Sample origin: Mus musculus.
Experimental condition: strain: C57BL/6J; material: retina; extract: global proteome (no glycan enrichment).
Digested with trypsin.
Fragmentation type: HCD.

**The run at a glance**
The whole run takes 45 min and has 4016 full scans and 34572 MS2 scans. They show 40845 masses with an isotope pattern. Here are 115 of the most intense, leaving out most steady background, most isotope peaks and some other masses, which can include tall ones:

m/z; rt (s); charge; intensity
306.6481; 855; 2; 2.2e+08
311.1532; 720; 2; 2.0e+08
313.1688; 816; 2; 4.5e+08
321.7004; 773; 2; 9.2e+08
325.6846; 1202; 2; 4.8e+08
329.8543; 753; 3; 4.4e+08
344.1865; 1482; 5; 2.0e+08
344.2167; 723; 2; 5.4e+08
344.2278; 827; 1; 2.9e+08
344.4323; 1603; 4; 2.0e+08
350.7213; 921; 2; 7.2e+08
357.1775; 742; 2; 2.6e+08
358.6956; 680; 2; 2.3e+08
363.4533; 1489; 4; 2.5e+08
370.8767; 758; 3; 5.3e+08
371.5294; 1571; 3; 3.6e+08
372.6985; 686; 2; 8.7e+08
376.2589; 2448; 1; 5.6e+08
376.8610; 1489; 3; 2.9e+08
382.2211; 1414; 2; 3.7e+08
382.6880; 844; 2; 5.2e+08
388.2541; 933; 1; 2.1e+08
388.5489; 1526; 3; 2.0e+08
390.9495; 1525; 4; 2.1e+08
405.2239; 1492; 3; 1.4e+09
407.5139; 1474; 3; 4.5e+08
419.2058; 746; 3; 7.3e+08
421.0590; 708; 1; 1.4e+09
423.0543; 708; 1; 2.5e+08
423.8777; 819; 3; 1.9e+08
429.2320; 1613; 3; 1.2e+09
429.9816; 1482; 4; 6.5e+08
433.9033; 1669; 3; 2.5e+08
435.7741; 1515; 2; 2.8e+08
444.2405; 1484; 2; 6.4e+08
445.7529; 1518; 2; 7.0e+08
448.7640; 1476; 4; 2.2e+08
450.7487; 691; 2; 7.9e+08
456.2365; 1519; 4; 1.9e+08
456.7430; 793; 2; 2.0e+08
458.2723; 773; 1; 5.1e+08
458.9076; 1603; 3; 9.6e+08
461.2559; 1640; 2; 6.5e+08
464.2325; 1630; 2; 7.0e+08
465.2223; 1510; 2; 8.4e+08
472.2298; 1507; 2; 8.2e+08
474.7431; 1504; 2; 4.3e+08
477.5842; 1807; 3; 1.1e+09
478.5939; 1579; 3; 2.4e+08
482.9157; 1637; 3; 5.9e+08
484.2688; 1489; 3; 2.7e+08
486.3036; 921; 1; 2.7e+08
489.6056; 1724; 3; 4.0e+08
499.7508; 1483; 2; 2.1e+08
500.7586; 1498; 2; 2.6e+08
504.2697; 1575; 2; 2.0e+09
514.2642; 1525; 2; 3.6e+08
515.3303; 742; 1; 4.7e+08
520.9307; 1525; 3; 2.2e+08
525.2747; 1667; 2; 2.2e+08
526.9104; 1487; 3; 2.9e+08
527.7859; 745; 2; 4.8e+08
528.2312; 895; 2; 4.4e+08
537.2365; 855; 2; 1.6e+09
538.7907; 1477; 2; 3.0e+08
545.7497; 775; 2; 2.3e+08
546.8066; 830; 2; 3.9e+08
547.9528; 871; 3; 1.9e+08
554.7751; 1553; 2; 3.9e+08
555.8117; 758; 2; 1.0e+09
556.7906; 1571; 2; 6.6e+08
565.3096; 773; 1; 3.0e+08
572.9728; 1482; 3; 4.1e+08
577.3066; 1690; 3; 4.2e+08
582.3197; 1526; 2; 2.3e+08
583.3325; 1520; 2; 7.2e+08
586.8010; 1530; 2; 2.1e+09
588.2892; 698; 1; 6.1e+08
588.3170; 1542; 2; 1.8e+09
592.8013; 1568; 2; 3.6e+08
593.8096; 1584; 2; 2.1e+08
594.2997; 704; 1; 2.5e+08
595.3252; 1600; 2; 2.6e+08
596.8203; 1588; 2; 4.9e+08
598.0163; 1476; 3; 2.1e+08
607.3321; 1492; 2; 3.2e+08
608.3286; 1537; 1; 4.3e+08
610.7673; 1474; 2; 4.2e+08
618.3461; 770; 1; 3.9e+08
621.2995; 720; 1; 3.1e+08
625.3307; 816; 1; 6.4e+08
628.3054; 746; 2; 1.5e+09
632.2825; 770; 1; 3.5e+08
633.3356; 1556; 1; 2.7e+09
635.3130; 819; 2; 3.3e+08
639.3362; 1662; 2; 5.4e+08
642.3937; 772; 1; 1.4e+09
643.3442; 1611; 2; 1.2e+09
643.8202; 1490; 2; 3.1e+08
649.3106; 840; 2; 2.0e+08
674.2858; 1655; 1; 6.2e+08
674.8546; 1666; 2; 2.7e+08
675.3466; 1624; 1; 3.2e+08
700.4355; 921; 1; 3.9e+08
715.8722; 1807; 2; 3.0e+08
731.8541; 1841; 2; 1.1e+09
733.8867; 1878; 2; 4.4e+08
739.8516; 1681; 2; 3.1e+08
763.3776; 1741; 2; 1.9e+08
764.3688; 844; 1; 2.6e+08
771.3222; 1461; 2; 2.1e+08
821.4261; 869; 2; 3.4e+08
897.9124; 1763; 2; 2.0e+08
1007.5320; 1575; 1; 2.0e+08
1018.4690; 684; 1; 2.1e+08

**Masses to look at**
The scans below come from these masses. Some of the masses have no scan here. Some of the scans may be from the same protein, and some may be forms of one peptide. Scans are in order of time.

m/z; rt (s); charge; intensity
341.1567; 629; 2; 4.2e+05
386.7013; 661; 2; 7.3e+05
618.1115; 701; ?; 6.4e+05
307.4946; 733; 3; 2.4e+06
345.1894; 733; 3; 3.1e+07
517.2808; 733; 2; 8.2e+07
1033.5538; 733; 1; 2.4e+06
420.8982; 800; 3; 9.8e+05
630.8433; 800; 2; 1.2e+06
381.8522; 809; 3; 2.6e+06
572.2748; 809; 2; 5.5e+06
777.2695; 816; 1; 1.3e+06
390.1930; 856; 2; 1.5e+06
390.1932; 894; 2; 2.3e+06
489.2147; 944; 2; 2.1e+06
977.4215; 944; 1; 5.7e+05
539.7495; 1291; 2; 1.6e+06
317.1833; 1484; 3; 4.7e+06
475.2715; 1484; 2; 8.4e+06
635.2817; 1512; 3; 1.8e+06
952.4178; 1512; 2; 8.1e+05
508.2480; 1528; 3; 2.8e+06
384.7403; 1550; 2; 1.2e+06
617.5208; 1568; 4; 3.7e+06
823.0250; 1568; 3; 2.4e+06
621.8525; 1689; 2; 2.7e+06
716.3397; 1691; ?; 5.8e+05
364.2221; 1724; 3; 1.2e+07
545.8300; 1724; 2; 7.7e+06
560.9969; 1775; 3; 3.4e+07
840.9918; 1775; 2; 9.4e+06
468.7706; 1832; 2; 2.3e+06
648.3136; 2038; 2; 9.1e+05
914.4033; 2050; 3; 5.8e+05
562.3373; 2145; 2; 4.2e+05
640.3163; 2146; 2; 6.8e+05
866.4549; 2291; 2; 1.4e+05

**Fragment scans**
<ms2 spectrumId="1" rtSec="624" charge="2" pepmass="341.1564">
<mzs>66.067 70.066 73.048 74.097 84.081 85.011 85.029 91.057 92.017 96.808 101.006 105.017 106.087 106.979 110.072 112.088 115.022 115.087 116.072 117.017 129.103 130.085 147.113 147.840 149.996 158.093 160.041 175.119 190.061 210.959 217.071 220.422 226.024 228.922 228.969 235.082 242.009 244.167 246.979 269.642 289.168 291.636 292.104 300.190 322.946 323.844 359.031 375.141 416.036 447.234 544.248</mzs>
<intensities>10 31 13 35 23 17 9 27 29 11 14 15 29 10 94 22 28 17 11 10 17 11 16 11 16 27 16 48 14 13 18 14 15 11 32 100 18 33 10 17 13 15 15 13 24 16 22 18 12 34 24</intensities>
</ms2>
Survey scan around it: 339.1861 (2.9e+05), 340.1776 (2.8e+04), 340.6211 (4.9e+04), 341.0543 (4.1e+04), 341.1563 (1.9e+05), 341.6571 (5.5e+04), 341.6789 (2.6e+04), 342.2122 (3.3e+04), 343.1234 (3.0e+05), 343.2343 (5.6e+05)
Matched peaks: none made
First choice: no reliable match

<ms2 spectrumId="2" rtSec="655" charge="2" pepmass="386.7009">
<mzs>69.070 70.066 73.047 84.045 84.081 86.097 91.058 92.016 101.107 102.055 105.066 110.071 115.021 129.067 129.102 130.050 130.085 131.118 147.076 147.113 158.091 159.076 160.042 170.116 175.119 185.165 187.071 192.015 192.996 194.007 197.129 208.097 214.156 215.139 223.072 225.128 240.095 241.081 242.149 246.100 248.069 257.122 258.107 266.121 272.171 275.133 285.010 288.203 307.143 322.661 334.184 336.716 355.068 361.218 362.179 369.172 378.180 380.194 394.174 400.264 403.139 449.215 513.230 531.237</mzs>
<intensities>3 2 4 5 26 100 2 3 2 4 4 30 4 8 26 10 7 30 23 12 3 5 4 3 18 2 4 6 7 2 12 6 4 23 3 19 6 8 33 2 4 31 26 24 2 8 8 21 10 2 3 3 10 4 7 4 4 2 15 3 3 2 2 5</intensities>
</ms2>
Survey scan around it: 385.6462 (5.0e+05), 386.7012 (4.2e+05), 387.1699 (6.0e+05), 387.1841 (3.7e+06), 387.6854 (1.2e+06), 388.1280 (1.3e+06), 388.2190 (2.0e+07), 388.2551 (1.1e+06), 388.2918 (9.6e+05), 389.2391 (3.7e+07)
Matched peaks: 175.119 -> y1 +R, 187.071 -> b2 +EG, 258.107 -> b3 +A, 158.091 -> y1-NH3, 240.095 -> b3-H2O, 102.055 -> a1, 159.076 -> a2, 70.066 -> immonium P, 84.045 -> immonium E-H2O, 84.081 -> immonium K-NH3, 101.107 -> immonium K
First choice: EGAPKDR
Estimated probability: 20%
Also possible: DAADKPR (prob. 10%)
More than one peptide fits the precursor and some of the fragments.

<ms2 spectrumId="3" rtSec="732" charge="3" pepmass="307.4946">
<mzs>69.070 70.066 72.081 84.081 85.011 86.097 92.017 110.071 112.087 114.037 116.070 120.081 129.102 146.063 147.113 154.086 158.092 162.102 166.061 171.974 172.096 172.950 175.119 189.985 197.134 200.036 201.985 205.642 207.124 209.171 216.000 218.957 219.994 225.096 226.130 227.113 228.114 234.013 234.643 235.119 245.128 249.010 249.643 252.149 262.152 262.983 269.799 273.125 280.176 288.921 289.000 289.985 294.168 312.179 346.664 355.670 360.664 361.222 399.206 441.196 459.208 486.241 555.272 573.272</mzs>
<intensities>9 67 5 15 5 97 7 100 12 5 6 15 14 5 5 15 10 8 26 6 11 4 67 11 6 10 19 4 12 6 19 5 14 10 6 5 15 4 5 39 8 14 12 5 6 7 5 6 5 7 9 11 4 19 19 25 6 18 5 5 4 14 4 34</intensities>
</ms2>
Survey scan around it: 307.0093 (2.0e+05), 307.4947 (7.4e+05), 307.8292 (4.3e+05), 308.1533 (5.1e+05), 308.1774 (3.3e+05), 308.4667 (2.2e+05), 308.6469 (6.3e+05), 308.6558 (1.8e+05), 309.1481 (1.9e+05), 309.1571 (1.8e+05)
Matched peaks: 175.119 -> y1 +R, 312.179 -> y2 +H, 399.206 -> y3 +S, 486.241 -> y4 +S, 573.272 -> y5 +S, 355.670 -> y6^2 +H, 269.799 -> y7^3 +P, 158.092 -> y1-NH3, 294.168 -> y2-H2O, 346.664 -> y6-H2O^2, 207.124 -> internal-PH-CO, 225.096 -> internal-HS, 235.119 -> internal-PH, 70.066 -> immonium P, 86.097 -> immonium L/I, 110.071 -> immonium H, 112.087 -> immonium R-NH3
First choice: IPHSSSHR
Estimated probability: 99%
Also possible: none in contention
Protein: Gamma-crystallin E (Cryge, Q03740)

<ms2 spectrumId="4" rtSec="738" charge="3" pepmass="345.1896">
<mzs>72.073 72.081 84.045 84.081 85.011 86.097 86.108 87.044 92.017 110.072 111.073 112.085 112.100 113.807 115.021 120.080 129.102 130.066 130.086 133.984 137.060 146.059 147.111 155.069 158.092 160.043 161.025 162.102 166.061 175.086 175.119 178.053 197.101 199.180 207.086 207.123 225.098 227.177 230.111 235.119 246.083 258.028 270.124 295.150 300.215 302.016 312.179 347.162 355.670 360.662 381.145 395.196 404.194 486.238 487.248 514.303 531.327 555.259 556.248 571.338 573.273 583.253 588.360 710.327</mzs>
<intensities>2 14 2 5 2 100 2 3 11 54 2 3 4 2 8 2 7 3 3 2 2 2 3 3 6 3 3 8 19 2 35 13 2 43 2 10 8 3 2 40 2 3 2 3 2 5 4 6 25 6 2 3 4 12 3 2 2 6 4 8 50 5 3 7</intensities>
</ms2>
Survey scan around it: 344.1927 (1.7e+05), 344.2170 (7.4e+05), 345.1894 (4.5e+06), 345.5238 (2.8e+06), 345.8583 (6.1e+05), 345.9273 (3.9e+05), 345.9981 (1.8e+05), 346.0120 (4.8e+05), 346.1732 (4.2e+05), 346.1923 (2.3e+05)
Against scan 3, this peptide measures about 113.08 Da heavier. The two peak together, so the shorter may have broken off the longer in the ion source. Shared peaks include scan 3's y1, y2, y4, y5 and y6^2.
Matched peaks: 175.119 -> y1 +R, 312.179 -> y2 +H, 486.238 -> y4 +SS, 573.273 -> y5 +S, 710.327 -> y6 +H, 355.670 -> y6^2, 404.194 -> y7^2 +P, 227.177 -> b2 +LI, 158.092 -> y1-NH3, 295.150 -> y2-NH3, 555.259 -> y5-H2O, 556.248 -> y5-NH3, 347.162 -> y6-NH3^2, 395.196 -> y7-H2O^2, 199.180 -> a2, 197.101 -> internal-HS-CO, 207.086 -> internal-HS-H2O, 207.123 -> internal-PH-CO, 225.098 -> internal-HS, 235.119 -> internal-PH, 86.097 -> immonium L/I, 110.072 -> immonium H, 112.085 -> immonium R-NH3
First choice: LIPHSSSHR
Estimated probability: 99%
Also possible: none in contention
Protein: Gamma-crystallin E (Cryge, Q03740)

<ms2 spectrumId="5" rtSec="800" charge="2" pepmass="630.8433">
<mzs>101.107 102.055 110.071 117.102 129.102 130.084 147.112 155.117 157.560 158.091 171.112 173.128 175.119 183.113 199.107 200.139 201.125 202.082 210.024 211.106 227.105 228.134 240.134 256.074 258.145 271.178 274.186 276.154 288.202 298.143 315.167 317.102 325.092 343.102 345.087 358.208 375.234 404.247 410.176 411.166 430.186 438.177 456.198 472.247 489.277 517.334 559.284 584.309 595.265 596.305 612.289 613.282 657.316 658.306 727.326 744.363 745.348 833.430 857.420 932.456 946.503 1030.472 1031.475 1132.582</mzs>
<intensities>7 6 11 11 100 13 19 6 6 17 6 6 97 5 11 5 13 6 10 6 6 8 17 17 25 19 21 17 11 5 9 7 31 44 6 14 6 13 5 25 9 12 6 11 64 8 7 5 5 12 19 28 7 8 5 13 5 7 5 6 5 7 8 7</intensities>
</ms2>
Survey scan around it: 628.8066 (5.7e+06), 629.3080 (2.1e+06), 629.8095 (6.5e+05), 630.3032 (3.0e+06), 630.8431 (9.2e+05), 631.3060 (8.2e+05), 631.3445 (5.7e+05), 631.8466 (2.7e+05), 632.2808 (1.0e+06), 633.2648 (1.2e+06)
Matched peaks: 147.112 -> y1 +K, 276.154 -> y2 +E, 404.247 -> y3 +K, 517.334 -> y4 +I, 833.430 -> y7 +NSD, 946.503 -> y8 +L, 1132.582 -> y10 +AD, 200.139 -> b2 +KA, 315.167 -> b3 +D, 857.420 -> b8, 129.102 -> y1-H2O, 130.084 -> y1-NH3, 258.145 -> y2-H2O, 183.113 -> b2-NH3, 298.143 -> b3-NH3, 612.289 -> b6-NH3, 727.326 -> b7-NH3, 101.107 -> a1, 102.055 -> immonium E
First choice: KADLNSDIKEK
Estimated probability: 99%
Also possible: none in contention
Protein: Major urinary protein 4 (Mup4, P11590)

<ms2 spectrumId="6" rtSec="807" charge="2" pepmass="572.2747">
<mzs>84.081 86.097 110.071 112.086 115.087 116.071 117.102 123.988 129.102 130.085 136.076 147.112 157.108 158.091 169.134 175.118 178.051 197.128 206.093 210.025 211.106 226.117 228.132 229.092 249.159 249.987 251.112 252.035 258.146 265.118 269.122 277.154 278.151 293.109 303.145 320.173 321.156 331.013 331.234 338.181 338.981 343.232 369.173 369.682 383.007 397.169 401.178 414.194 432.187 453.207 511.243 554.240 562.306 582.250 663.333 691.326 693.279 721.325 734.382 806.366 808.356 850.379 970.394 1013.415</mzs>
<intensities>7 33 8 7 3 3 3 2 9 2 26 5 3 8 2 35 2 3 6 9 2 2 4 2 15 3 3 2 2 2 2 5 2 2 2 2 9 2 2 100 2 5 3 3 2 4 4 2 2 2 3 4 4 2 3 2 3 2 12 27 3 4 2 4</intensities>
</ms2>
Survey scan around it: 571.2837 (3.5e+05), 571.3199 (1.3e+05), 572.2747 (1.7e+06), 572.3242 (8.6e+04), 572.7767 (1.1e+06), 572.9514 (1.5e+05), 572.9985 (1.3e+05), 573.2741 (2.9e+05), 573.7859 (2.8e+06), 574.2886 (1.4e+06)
Matched peaks: 175.118 -> y1 +R, 338.181 -> y2 +Y, 453.207 -> y3 +D, 582.250 -> y4 +E, 369.682 -> y5^2 +R, 277.154 -> b2 +IY, 806.366 -> b6, 157.108 -> y1-H2O, 158.091 -> y1-NH3, 320.173 -> y2-H2O, 321.156 -> y2-NH3, 721.325 -> y5-NH3, 249.159 -> a2, 401.178 -> internal-RED, 86.097 -> immonium L/I, 112.086 -> immonium R-NH3, 136.076 -> immonium Y
First choice: IYEREDYR
Estimated probability: 99%
Also possible: none in contention
Protein: Gamma-crystallin E (Cryge, Q03740) (or a close relative)

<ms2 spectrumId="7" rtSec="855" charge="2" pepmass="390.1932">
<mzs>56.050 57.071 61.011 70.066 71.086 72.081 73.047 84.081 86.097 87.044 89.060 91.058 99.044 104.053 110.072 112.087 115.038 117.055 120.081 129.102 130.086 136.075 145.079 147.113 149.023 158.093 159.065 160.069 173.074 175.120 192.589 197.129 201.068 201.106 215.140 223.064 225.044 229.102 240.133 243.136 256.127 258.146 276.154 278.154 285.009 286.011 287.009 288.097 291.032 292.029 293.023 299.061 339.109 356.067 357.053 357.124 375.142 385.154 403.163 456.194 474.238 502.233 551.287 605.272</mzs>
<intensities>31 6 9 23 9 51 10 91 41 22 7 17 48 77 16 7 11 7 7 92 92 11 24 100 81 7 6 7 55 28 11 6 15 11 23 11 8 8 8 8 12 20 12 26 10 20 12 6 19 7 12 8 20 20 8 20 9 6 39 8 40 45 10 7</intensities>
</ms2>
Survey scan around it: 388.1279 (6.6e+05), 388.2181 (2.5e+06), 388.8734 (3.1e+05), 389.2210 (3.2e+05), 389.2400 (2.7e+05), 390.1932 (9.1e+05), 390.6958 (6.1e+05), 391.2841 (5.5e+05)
Matched peaks: 147.113 -> y1 +K, 278.154 -> y2 +M, 403.163 -> b4, 502.233 -> b5 +V, 129.102 -> y1-H2O, 130.086 -> y1-NH3, 229.102 -> b2-H2O, 385.154 -> b4-H2O, 474.238 -> a5, 256.127 -> internal-VS(-h2o)S, 72.081 -> immonium V, 84.081 -> immonium K-NH3, 104.053 -> immonium M
First choice: M(ox)VS(-h2o)SVMK
Estimated probability: 15%
Also possible: M(ox)VSS(-h2o)VMK (prob. 15%)
The peaks do not settle the modification site.
Protein: Neurocalcin-delta (Ncald, Q91X97) (or a close relative), if the peptide is right

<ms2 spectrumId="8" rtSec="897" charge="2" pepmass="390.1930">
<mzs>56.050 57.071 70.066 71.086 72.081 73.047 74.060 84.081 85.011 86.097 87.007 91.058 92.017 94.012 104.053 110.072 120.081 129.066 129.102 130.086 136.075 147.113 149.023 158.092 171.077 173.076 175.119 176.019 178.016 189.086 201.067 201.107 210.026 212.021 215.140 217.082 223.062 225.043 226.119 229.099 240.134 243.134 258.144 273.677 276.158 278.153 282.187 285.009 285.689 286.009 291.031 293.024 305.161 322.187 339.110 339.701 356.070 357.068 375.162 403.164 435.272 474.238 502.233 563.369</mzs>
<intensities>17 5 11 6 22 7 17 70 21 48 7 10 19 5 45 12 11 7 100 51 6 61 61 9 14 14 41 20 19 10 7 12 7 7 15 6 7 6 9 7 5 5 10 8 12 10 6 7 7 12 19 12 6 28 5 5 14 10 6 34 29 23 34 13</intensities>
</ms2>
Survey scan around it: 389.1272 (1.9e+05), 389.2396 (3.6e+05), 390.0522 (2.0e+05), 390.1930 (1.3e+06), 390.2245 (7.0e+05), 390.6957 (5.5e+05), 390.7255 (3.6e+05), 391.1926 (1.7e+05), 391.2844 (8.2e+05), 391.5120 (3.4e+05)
Matched peaks: 147.113 -> y1 +K, 278.153 -> y2 +M, 403.164 -> b4, 502.233 -> b5 +V, 129.102 -> y1-H2O, 130.086 -> y1-NH3, 229.099 -> b2-H2O, 474.238 -> a5, 72.081 -> immonium V, 84.081 -> immonium K-NH3, 104.053 -> immonium M
First choice: M(ox)VS(-h2o)SVMK
Estimated probability: 40%
Also possible: M(ox)VSS(-h2o)VMK (prob. 40%)
The peaks do not settle the modification site.
Protein: Neurocalcin-delta (Ncald, Q91X97) (or a close relative), if the peptide is right

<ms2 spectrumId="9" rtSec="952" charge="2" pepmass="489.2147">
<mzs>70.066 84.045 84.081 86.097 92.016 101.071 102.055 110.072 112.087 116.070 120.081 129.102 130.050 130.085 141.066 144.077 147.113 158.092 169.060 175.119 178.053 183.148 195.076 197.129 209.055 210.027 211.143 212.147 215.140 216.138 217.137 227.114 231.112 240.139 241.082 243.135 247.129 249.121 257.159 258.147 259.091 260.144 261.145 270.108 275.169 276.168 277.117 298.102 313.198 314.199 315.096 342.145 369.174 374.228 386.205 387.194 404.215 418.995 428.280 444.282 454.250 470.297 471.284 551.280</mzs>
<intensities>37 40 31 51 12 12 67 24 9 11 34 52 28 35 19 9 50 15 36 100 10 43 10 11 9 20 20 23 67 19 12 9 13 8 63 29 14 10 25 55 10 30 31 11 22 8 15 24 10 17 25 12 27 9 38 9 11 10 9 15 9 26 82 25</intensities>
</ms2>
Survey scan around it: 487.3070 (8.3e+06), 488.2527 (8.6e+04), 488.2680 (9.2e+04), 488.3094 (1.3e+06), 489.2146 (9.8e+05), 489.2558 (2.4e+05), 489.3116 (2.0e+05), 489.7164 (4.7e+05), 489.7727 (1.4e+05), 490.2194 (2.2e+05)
Matched peaks: 147.113 -> y1 +K, 275.169 -> y2 +Q, 404.215 -> y3 +E, 551.280 -> y4 +F, 169.060 -> b2 +(pyro)-QG, 298.102 -> b3 +E, 129.102 -> y1-H2O, 130.085 -> y1-NH3, 257.159 -> y2-H2O, 258.147 -> y2-NH3, 386.205 -> y3-H2O, 84.045 -> a1, 141.066 -> a2, 270.108 -> a3, 84.081 -> immonium K-NH3, 101.071 -> immonium Q, 102.055 -> immonium E, 120.081 -> immonium F
First choice: (pyro)-QGEEFEQK
Estimated probability: 99%
Also possible: none in contention
Protein: Adenylate kinase isoenzyme 1 (Ak1, Q9R0Y5)

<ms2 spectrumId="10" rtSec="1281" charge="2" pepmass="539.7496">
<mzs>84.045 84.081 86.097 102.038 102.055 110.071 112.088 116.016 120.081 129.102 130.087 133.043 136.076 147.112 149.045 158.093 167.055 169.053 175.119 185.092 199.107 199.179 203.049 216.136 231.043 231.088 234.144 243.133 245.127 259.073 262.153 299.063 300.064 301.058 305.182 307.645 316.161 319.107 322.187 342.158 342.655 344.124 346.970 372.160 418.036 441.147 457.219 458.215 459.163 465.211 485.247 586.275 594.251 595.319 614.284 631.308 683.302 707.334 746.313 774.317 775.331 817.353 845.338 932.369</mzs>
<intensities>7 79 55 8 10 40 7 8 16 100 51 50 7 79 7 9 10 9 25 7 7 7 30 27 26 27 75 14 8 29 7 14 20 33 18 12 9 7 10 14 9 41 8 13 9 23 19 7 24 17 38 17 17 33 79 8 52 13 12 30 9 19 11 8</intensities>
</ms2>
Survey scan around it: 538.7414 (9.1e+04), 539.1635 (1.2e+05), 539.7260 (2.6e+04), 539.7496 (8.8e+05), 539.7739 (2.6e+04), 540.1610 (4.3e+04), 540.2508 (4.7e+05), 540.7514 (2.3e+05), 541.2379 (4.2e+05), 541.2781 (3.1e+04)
Matched peaks: 147.112 -> y1 +K, 234.144 -> y2 +S, 305.182 -> y3 +A, 465.211 -> y4 +C(cam), 594.251 -> y5 +E, 707.334 -> y6 +L, 259.073 -> b2 +M(ox)E(-h2o), 372.160 -> b3 +L, 485.247 -> b4 +L, 614.284 -> b5 +E, 774.317 -> b6 +C(cam), 845.338 -> b7 +A, 932.369 -> b8 +S, 129.102 -> y1-H2O, 130.087 -> y1-NH3, 216.136 -> y2-H2O, 457.219 -> y8-H2O^2, 817.353 -> a7, 319.107 -> internal-C(cam)AS, 84.045 -> immonium E-H2O, 84.081 -> immonium K-NH3, 86.097 -> immonium L/I, 102.055 -> immonium E, 133.043 -> immonium C(cam)
First choice: M(ox)E(-h2o)LLEC(cam)ASK
Estimated probability: 90%
Also possible: none in contention
Protein: Retinoschisin (Rs1, Q9Z1L4)

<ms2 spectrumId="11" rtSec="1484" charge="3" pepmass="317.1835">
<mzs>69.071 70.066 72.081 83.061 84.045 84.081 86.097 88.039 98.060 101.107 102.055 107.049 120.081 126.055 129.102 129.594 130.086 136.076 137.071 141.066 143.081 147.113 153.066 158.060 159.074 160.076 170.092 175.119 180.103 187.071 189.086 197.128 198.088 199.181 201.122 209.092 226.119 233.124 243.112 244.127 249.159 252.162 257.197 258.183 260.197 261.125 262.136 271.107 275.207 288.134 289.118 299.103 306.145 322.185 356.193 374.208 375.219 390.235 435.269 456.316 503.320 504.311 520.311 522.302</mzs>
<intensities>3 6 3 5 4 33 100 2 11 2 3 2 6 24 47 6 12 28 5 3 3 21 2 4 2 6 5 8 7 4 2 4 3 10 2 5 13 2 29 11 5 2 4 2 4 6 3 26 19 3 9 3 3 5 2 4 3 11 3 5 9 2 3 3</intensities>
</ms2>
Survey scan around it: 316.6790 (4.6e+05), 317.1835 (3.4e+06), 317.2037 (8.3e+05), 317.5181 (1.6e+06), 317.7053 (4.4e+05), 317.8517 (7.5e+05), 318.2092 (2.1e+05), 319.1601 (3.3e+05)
Matched peaks: 147.113 -> y1 +K, 275.207 -> y2 +K, 390.235 -> y3 +D, 503.320 -> y4 +L, 252.162 -> y4^2, 187.071 -> b2 +EG, 129.102 -> y1-H2O, 130.086 -> y1-NH3, 257.197 -> y2-H2O, 258.183 -> y2-NH3, 129.594 -> y2-NH3^2, 102.055 -> a1, 159.074 -> a2, 306.145 -> a3, 84.045 -> immonium E-H2O, 84.081 -> immonium K-NH3, 86.097 -> immonium L/I, 88.039 -> immonium D, 101.107 -> immonium K, 120.081 -> immonium F
First choice: EGFLLDKK
Estimated probability: 98%
Also possible: none in contention
Protein: T-complex protein 1 subunit beta (Cct2, P80314)

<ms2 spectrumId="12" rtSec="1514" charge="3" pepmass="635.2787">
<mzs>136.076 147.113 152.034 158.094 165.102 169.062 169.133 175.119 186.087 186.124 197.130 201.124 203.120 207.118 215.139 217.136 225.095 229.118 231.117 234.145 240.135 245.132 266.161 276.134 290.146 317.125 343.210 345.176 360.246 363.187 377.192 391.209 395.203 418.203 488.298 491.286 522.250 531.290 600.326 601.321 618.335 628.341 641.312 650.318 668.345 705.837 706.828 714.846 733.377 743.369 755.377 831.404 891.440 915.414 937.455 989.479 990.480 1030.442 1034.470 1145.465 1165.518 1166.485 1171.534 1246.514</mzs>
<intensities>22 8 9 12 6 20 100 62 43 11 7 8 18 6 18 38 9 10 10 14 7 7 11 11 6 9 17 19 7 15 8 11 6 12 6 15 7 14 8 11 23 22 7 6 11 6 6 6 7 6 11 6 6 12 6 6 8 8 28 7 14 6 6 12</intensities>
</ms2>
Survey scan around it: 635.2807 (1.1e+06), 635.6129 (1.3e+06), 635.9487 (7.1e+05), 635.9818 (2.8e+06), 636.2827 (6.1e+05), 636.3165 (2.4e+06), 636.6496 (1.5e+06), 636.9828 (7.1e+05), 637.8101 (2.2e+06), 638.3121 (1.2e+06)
Matched peaks: 175.119 -> y1 +R, 290.146 -> y2 +D, 418.203 -> y3 +Q, 531.290 -> y4 +L, 668.345 -> y5 +H, 755.377 -> y6 +S, 915.414 -> y7 +C(cam), 1030.442 -> y8 +D, 1145.465 -> y9 +D, 1246.514 -> y10 +T, 186.087 -> b2 +GQ, 317.125 -> b3 +M, 169.062 -> b2-NH3, 158.094 -> a2
First choice: GQMVEITDDC(cam)SHLQDR
Estimated probability: 99%
Also possible: none in contention
Protein: Gamma-crystallin E (Cryge, Q03740) (or a close relative)

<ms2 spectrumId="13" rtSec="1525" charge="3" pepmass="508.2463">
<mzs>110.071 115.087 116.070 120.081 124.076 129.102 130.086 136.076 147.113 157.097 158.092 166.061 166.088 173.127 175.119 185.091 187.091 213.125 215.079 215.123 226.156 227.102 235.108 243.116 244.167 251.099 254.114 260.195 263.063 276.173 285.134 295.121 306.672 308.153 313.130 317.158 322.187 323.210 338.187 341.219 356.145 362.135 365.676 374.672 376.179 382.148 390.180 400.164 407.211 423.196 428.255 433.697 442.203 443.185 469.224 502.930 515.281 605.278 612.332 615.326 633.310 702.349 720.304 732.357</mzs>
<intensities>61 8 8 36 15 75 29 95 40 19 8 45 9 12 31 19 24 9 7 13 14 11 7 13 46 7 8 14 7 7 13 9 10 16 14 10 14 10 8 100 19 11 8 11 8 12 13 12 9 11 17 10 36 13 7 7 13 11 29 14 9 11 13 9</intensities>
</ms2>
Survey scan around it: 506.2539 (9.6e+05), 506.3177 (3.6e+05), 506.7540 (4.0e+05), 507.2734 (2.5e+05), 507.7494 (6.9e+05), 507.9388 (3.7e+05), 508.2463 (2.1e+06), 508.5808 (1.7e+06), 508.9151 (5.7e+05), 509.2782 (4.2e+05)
Matched peaks: 147.113 -> y1 +K, 244.167 -> y2 +P, 341.219 -> y3 +P, 428.255 -> y4 +S, 515.281 -> y5 +S, 612.332 -> y6 +P, 306.672 -> y6^2, 633.310 -> b5, 317.158 -> b5^2, 374.672 -> b6^2 +D, 129.102 -> y1-H2O, 130.086 -> y1-NH3, 226.156 -> y2-H2O, 323.210 -> y3-H2O, 243.116 -> b2-H2O, 390.180 -> b3-H2O, 308.153 -> b5-H2O^2, 157.097 -> internal-PS-CO, 185.091 -> internal-PS, 276.173 -> internal-FK, 120.081 -> immonium F, 136.076 -> immonium Y
First choice: M(ox)LFKD(-h2o)DYPSSPPK
Estimated probability: 45%
Also possible: M(ox)LFKDD(-h2o)YPSSPPK (prob. 10%)
The peaks do not settle the modification site.
Protein: SUMO-conjugating enzyme UBC9 (Ube2i, P63280), if the peptide is right

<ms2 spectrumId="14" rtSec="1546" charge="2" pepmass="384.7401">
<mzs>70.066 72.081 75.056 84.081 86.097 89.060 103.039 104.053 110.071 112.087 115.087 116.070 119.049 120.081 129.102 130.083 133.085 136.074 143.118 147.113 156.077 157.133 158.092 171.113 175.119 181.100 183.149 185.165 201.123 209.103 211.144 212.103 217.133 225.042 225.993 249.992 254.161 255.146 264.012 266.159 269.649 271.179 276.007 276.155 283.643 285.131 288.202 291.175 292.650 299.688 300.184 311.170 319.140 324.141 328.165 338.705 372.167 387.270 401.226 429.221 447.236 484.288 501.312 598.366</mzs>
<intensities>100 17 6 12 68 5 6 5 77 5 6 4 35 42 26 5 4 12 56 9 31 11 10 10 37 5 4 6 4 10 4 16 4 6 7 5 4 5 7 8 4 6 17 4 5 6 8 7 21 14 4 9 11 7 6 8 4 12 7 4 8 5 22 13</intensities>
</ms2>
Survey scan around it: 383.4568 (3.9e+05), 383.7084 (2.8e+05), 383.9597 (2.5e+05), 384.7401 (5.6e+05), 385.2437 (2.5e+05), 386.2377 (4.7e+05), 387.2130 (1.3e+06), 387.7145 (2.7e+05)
Matched peaks: 175.119 -> y1 +R, 288.202 -> y2 +L, 387.270 -> y3 +V, 501.312 -> y4 +N, 598.366 -> y5 +P, 299.688 -> y5^2, 171.113 -> b2 +GI, 158.092 -> y1-NH3, 271.179 -> y2-NH3, 484.288 -> y4-NH3, 291.175 -> y5-NH3^2, 143.118 -> a2, 183.149 -> internal-IP-CO, 211.144 -> internal-IP, 212.103 -> internal-PN, 311.170 -> internal-PNV, 70.066 -> immonium P, 72.081 -> immonium V, 86.097 -> immonium L/I, 112.087 -> immonium R-NH3
First choice: GIPNVLR
Estimated probability: 80%
Also possible: none in contention
Protein: Cytochrome b-c1 complex subunit 8 (Uqcrq, Q9CQ69), if the peptide is right

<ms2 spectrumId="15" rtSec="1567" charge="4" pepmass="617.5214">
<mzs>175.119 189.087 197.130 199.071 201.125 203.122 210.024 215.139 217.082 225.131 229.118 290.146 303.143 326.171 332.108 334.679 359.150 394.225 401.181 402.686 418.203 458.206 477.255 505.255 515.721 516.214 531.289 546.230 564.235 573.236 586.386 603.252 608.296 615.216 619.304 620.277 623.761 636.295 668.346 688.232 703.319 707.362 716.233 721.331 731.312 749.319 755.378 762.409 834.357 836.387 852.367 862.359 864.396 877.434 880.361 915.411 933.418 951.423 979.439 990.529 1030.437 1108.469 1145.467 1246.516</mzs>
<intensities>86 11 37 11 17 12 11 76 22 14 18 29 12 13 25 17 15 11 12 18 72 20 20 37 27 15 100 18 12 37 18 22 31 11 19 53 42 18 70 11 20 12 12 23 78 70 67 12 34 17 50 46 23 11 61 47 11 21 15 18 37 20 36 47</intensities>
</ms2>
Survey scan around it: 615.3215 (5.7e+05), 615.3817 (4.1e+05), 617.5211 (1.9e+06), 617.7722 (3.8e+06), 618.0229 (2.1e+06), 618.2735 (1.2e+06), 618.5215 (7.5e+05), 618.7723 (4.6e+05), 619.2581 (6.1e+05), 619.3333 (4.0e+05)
Relative to scan 12, this peptide measures about 563.24 Da heavier. The peaks in common include scan 12's y3, y4, y5, y6, y7, y8, y9 and y10. Shifted by that mass: that scan's b2 to 749.319 (b6 here), b3 to 880.361 (b7 here).
Matched peaks: 175.119 -> y1 +R, 290.146 -> y2 +D, 418.203 -> y3 +Q, 531.289 -> y4 +L, 668.346 -> y5 +H, 334.679 -> y5^2, 755.378 -> y6 +S, 915.411 -> y7 +C(cam), 458.206 -> y7^2, 1030.437 -> y8 +D, 515.721 -> y8^2, 1145.467 -> y9 +D, 573.236 -> y9^2, 1246.516 -> y10 +T, 623.761 -> y10^2, 564.235 -> b4, 749.319 -> b6 +GQ, 880.361 -> b7 +M, 979.439 -> b8 +V, 1108.469 -> b9 +E, 401.181 -> y3-NH3, 546.230 -> b4-H2O, 603.252 -> b5-H2O, 731.312 -> b6-H2O, 862.359 -> b7-H2O, 217.082 -> a2, 721.331 -> a6, 852.367 -> a7, 197.130 -> internal-IT-H2O, 201.125 -> internal-VE-CO, 215.139 -> internal-IT, 229.118 -> internal-VE, 332.108 -> internal-TDD, 505.255 -> internal-YRGQ
First choice: EDYRGQMVEITDDC(cam)SHLQDR
Estimated probability: 99%
Also possible: none in contention
Protein: Gamma-crystallin E (Cryge, Q03740) (or a close relative)

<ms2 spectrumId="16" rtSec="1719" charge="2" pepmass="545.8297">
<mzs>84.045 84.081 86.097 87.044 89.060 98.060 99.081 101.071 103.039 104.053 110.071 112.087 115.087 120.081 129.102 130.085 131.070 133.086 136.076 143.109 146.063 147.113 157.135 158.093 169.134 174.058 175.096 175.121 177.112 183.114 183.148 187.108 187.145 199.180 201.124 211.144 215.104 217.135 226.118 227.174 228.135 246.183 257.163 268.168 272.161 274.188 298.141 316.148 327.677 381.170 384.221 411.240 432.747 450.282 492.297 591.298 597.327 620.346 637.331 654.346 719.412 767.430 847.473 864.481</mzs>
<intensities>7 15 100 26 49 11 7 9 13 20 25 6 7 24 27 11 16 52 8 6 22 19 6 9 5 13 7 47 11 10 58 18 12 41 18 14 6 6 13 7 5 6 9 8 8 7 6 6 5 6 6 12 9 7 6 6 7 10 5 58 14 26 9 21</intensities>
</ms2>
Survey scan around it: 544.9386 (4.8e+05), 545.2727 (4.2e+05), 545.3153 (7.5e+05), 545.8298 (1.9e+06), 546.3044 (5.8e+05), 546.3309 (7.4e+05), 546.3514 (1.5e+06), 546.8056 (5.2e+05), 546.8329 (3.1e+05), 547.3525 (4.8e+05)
Matched peaks: 175.121 -> y1 +R, 274.188 -> y2 +V, 411.240 -> y3 +H, 597.327 -> y4 +W, 654.346 -> y5 +G, 327.677 -> y5^2, 767.430 -> y6 +L, 384.221 -> y6^2, 864.481 -> y7 +P, 432.747 -> y7^2, 227.174 -> b2 +LI, 158.093 -> y1-NH3, 257.163 -> y2-NH3, 637.331 -> y5-NH3, 199.180 -> a2, 268.168 -> internal-PLG, 381.170 -> internal-GWH, 86.097 -> immonium L/I, 110.071 -> immonium H, 112.087 -> immonium R-NH3
First choice: LIPLGWHVR
Estimated probability: 99%
Also possible: none in contention
Protein: Retinoschisin (Rs1, Q9Z1L4)

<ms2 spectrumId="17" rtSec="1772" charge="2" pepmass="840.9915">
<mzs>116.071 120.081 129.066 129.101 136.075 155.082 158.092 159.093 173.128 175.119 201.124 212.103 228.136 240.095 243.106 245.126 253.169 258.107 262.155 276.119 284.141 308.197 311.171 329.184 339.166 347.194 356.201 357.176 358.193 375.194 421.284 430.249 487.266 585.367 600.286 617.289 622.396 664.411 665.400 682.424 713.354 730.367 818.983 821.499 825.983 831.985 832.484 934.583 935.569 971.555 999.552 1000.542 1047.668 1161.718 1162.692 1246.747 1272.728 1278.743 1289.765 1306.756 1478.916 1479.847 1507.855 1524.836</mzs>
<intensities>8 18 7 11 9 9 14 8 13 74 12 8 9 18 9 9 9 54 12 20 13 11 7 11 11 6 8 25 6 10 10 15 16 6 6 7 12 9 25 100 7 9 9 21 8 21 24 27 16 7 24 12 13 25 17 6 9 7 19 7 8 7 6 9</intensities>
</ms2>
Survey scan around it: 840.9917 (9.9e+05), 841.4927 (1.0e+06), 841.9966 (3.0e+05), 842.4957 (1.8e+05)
Matched peaks: 175.119 -> y1 +R, 262.155 -> y2 +S, 585.367 -> y5 +PII, 682.424 -> y6 +P, 276.119 -> b3 +SST, 375.194 -> b4 +V, 617.289 -> b6 +QN, 730.367 -> b7 +L, 999.552 -> b9 +LR, 1306.756 -> b12 +PPI, 158.092 -> y1-NH3, 245.126 -> y2-NH3, 664.411 -> y6-H2O, 665.400 -> y6-NH3, 821.499 -> y7-NH3, 934.583 -> y8-NH3, 1047.668 -> y9-NH3, 1161.718 -> y10-NH3, 1289.765 -> y11-NH3, 258.107 -> b3-H2O, 357.176 -> b4-H2O, 713.354 -> b7-NH3, 347.194 -> a4, 831.985 -> parent-H2O^2, 832.484 -> parent-NH3^2, 173.128 -> internal-TV-CO, 201.124 -> internal-TV, 228.136 -> internal-VQ, 243.106 -> internal-QN, 308.197 -> internal-PPI, 311.171 -> internal-TVQ-H2O, 329.184 -> internal-TVQ, 421.284 -> internal-PPII
First choice: SSTVQNLLRPPIISR
Estimated probability: 99%
Also possible: none in contention
Protein: Retinoschisin (Rs1, Q9Z1L4)

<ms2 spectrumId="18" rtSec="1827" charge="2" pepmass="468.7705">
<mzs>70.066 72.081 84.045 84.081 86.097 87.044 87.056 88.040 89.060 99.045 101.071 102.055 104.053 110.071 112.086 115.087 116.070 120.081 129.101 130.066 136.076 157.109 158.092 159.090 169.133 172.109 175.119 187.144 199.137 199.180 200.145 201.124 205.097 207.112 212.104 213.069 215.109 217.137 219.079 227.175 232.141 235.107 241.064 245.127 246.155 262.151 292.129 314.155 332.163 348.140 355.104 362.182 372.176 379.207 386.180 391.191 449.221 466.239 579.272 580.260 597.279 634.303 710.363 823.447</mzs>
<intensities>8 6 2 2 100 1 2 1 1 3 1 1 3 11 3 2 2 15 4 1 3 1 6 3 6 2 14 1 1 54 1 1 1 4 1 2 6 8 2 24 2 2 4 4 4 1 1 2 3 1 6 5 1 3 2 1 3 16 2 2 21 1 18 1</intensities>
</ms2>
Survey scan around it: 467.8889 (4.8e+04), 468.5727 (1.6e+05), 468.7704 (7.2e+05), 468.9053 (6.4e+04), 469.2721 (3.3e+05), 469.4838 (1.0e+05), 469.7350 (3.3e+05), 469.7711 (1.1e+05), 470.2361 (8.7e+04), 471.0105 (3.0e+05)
Matched peaks: 175.119 -> y1 +R, 232.141 -> y2 +G, 379.207 -> y3 +F, 466.239 -> y4 +S, 597.279 -> y5 +M, 710.363 -> y6 +I, 823.447 -> y7 +L, 227.175 -> b2 +LL, 157.109 -> y1-H2O, 158.092 -> y1-NH3, 362.182 -> y3-NH3, 579.272 -> y5-H2O, 199.180 -> a2, 205.097 -> internal-FG, 207.112 -> internal-SF-CO, 219.079 -> internal-MS, 235.107 -> internal-SF, 292.129 -> internal-SFG, 314.155 -> internal-IMS-H2O, 332.163 -> internal-IMS, 86.097 -> immonium L/I, 104.053 -> immonium M, 112.086 -> immonium R-NH3, 120.081 -> immonium F
First choice: LLIMSFGR
Estimated probability: 99%
Also possible: none in contention
Protein: Lacrein (Gm1553, Q66VB7)

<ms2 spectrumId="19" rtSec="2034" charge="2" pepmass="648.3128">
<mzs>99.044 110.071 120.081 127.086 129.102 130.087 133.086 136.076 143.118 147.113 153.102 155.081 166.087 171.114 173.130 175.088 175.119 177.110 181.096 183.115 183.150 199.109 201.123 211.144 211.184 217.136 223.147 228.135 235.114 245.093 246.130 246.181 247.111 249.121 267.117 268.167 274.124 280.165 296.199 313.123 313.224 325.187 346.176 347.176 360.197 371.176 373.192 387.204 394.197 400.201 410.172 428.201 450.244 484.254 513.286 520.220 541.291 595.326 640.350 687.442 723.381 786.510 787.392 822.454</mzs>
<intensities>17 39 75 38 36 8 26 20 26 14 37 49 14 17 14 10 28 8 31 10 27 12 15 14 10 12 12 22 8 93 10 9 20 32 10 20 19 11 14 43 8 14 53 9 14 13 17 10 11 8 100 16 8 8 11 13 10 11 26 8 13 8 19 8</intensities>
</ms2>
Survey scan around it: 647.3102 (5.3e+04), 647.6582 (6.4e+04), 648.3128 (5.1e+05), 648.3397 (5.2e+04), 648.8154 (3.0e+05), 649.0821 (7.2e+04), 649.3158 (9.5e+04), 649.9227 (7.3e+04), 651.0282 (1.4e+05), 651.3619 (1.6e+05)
Matched peaks: 166.087 -> y1 +F, 313.123 -> y2 +M(ox), 410.172 -> y3 +P, 155.081 -> b2 +GP, 268.167 -> b3 +L, 428.201 -> b4 +C(cam), 541.291 -> b5 +L, 640.350 -> b6 +V, 787.392 -> b7 +M(ox), 346.176 -> y3-CH4SO, 822.454 -> b8-CH4SO, 127.086 -> a2, 400.201 -> a4, 513.286 -> a5, 360.197 -> internal-LVM(ox), 371.176 -> internal-PLC(cam), 373.192 -> internal-C(cam)LV, 120.081 -> immonium F
First choice: GPLC(cam)LVM(ox)VPM(ox)F
Estimated probability: 99%
Also possible: none in contention
Protein: Lacrein (Gm1553, Q66VB7)

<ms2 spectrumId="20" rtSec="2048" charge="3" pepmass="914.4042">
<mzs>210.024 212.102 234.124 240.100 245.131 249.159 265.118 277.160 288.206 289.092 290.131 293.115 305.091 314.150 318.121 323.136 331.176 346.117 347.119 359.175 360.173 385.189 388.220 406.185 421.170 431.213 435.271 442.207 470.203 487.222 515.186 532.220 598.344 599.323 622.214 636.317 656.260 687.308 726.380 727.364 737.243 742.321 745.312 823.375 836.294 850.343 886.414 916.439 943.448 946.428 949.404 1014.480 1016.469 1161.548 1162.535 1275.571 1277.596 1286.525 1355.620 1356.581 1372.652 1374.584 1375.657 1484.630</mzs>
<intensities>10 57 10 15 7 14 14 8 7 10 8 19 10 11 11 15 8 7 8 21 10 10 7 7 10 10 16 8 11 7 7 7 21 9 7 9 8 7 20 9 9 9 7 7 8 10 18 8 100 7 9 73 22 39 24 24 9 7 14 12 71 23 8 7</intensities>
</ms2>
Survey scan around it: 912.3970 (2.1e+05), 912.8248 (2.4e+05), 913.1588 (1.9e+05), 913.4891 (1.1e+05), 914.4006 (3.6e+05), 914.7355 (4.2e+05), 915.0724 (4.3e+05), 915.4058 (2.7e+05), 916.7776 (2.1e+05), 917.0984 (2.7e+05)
Matched peaks: 288.206 -> y2 +LR, 435.271 -> y3 +F, 598.344 -> y4 +Y, 726.380 -> y5 +Q, 886.414 -> y6 +C(cam), 943.448 -> y7 +G, 1014.480 -> y8 +A, 1161.548 -> y9 +F, 1275.571 -> y10 +N, 1372.652 -> y11 +P, 836.294 -> b7, 949.404 -> b8 +L, 1355.620 -> y11-NH3, 212.102 -> internal-PN, 245.131 -> internal-ML, 305.091 -> internal-SGC(cam), 346.117 -> internal-GC(cam)Q, 347.119 -> internal-C(cam)W, 421.170 -> internal-YEQ, 431.213 -> internal-WML
First choice: VDSGC(cam)WMLYEQPNFAGC(cam)QYFLR
Estimated probability: 99%
Also possible: none in contention
Protein: Gamma-crystallin E (Cryge, Q03740) (or a close relative)

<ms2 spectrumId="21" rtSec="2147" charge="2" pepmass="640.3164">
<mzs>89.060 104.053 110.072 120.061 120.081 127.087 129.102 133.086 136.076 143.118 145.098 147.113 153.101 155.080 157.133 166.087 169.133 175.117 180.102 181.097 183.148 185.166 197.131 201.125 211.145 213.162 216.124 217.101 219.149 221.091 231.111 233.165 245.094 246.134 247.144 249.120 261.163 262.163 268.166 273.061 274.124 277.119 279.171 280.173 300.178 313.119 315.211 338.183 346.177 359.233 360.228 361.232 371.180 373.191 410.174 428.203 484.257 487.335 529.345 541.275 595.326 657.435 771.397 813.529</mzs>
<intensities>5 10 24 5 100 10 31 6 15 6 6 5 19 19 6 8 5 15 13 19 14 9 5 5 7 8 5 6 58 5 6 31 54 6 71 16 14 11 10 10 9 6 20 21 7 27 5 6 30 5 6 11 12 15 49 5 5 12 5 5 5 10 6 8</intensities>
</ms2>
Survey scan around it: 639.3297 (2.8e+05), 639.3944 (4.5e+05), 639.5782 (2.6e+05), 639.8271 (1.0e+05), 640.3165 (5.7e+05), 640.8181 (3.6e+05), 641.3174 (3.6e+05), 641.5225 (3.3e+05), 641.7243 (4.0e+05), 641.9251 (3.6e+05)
Against scan 19, this peptide measures about 15.99 Da lighter. The peaks in common include that scan's b2, b3, b4, y1, y2 and y3. Moved by the same mass: that scan's b7 to 771.397.
Matched peaks: 166.087 -> y1 +F, 313.119 -> y2 +M(ox), 410.174 -> y3 +P, 155.080 -> b2 +GP, 268.166 -> b3 +L, 428.203 -> b4 +C(cam), 541.275 -> b5 +L, 771.397 -> b7 +VM, 346.177 -> y3-CH4SO, 127.087 -> a2, 373.191 -> internal-C(cam)LV, 484.257 -> internal-PLC(cam)L, 104.053 -> immonium M, 120.081 -> immonium F
First choice: GPLC(cam)LVMVPM(ox)F
Estimated probability: 99%
Also possible: none in contention
Protein: Lacrein (Gm1553, Q66VB7)

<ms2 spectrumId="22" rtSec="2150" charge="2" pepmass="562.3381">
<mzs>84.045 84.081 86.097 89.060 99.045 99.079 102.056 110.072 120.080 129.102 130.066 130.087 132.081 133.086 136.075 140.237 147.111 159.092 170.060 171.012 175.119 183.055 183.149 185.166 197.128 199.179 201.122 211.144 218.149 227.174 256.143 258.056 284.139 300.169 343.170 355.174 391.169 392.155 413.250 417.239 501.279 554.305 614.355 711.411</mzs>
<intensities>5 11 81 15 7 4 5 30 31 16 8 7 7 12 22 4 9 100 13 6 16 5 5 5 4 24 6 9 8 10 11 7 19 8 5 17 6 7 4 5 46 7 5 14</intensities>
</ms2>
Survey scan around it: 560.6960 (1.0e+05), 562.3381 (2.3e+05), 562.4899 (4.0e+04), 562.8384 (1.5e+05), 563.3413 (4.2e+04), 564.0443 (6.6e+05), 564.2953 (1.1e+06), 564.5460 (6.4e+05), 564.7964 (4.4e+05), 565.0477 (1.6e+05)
Matched peaks: 147.111 -> y1 +K, 218.149 -> y2 +A, 501.279 -> y4 +PW, 614.355 -> y5 +L, 711.411 -> y6 +P, 227.174 -> b2 +LL, 413.250 -> b3 +W, 129.102 -> y1-H2O, 130.087 -> y1-NH3, 201.122 -> y2-NH3, 199.179 -> a2, 183.149 -> internal-PL-CO, 211.144 -> internal-PL, 300.169 -> internal-LW, 355.174 -> internal-PWA, 84.081 -> immonium K-NH3, 86.097 -> immonium L/I, 159.092 -> immonium W
First choice: LLWPLPWAK
Estimated probability: 99%
Also possible: none in contention
Protein: Small integral membrane protein 40 (Smim40, A0A2I3BQC3)

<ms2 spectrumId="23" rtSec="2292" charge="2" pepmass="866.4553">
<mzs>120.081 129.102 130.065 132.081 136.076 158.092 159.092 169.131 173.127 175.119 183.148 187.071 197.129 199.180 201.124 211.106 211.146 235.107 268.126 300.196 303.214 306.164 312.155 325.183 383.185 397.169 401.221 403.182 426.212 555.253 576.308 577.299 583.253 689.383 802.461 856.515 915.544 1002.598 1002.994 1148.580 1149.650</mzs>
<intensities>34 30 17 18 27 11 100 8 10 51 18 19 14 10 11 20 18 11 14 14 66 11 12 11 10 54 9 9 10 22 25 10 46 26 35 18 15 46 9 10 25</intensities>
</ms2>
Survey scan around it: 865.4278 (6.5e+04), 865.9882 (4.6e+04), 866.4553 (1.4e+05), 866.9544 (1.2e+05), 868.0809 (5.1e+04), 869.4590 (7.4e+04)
Matched peaks: 175.119 -> y1 +R, 303.214 -> y2 +K, 576.308 -> y5 +ASD, 689.383 -> y6 +L, 802.461 -> y7 +L, 915.544 -> y8 +I, 1002.598 -> y9 +S, 1149.650 -> y10 +F, 211.106 -> b2 +IN(-nh3), 268.126 -> b3 +G, 397.169 -> b4 +E, 583.253 -> b5 +W, 158.092 -> y1-NH3, 401.221 -> y3-NH3, 555.253 -> a5, 173.127 -> internal-SI-CO, 187.071 -> internal-GE, 201.124 -> internal-SI, 235.107 -> internal-FS, 120.081 -> immonium F, 159.092 -> immonium W
First choice: IN(-nh3)GEWFSILLASDKR
Estimated probability: 75%
Also possible: none in contention
Protein: Major urinary protein 4 (Mup4, P11590), if the peptide is right

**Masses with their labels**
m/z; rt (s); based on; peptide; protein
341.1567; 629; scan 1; unlabelled; -
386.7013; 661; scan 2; EGAPKDR (only a guess); -
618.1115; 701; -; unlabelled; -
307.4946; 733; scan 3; IPHSSSHR; Cryge
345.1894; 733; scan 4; LIPHSSSHR; Cryge
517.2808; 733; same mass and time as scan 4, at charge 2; LIPHSSSHR; Cryge
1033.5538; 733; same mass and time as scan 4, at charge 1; LIPHSSSHR; Cryge
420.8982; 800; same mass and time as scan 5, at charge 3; KADLNSDIKEK; Mup4
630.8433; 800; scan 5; KADLNSDIKEK; Mup4
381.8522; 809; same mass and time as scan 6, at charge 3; IYEREDYR; Cryge (or a close relative)
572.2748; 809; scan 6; IYEREDYR; Cryge (or a close relative)
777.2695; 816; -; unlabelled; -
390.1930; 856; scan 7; M(ox)VS(-h2o)SVMK (only a guess); Ncald (or a close relative), if the peptide is right
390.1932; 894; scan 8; M(ox)VS(-h2o)SVMK (only a guess); Ncald (or a close relative), if the peptide is right
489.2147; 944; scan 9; (pyro)-QGEEFEQK; Ak1
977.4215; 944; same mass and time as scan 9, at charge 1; (pyro)-QGEEFEQK; Ak1
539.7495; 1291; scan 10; M(ox)E(-h2o)LLEC(cam)ASK; Rs1
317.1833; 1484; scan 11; EGFLLDKK; Cct2
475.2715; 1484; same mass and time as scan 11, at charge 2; EGFLLDKK; Cct2
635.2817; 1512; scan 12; GQMVEITDDC(cam)SHLQDR; Cryge (or a close relative)
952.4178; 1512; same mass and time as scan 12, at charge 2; GQMVEITDDC(cam)SHLQDR; Cryge (or a close relative)
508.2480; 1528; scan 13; M(ox)LFKD(-h2o)DYPSSPPK (only a guess); Ube2i, if the peptide is right
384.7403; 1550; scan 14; GIPNVLR (uncertain); Uqcrq, if the peptide is right
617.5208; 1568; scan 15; EDYRGQMVEITDDC(cam)SHLQDR; Cryge (or a close relative)
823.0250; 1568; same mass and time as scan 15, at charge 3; EDYRGQMVEITDDC(cam)SHLQDR; Cryge (or a close relative)
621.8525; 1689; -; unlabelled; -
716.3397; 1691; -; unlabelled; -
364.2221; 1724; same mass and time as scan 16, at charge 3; LIPLGWHVR; Rs1
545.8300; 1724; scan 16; LIPLGWHVR; Rs1
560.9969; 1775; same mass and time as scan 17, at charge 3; SSTVQNLLRPPIISR; Rs1
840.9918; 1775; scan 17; SSTVQNLLRPPIISR; Rs1
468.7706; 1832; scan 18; LLIMSFGR; Lacrein (Q66VB7)
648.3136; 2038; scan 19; GPLC(cam)LVM(ox)VPM(ox)F; Lacrein (Q66VB7)
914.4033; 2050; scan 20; VDSGC(cam)WMLYEQPNFAGC(cam)QYFLR; Cryge (or a close relative)
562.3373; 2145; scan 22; LLWPLPWAK; Smim40
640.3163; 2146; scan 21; GPLC(cam)LVMVPM(ox)F; Lacrein (Q66VB7)
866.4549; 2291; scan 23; IN(-nh3)GEWFSILLASDKR (uncertain); Mup4, if the peptide is right

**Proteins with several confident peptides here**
- Scans 3, 4, 6, 12, 15 and 20: 6 peptides of Gamma-crystallin E (Cryge, Q03740). These scans cover residues 38-59, 81-89 and 92-115 of its 174 residues. 4 of the peptides could also come from a close relative.
- Scans 10, 16 and 17: 3 peptides of Retinoschisin (Rs1, Q9Z1L4). These scans cover residues 183-197, 201-209 and 214-222 of its 224 residues.
- Scans 18, 19 and 21: 2 peptides of Lacrein (Gm1553, Q66VB7). These scans cover residues 59-66 and 84-94 of its 94 residues.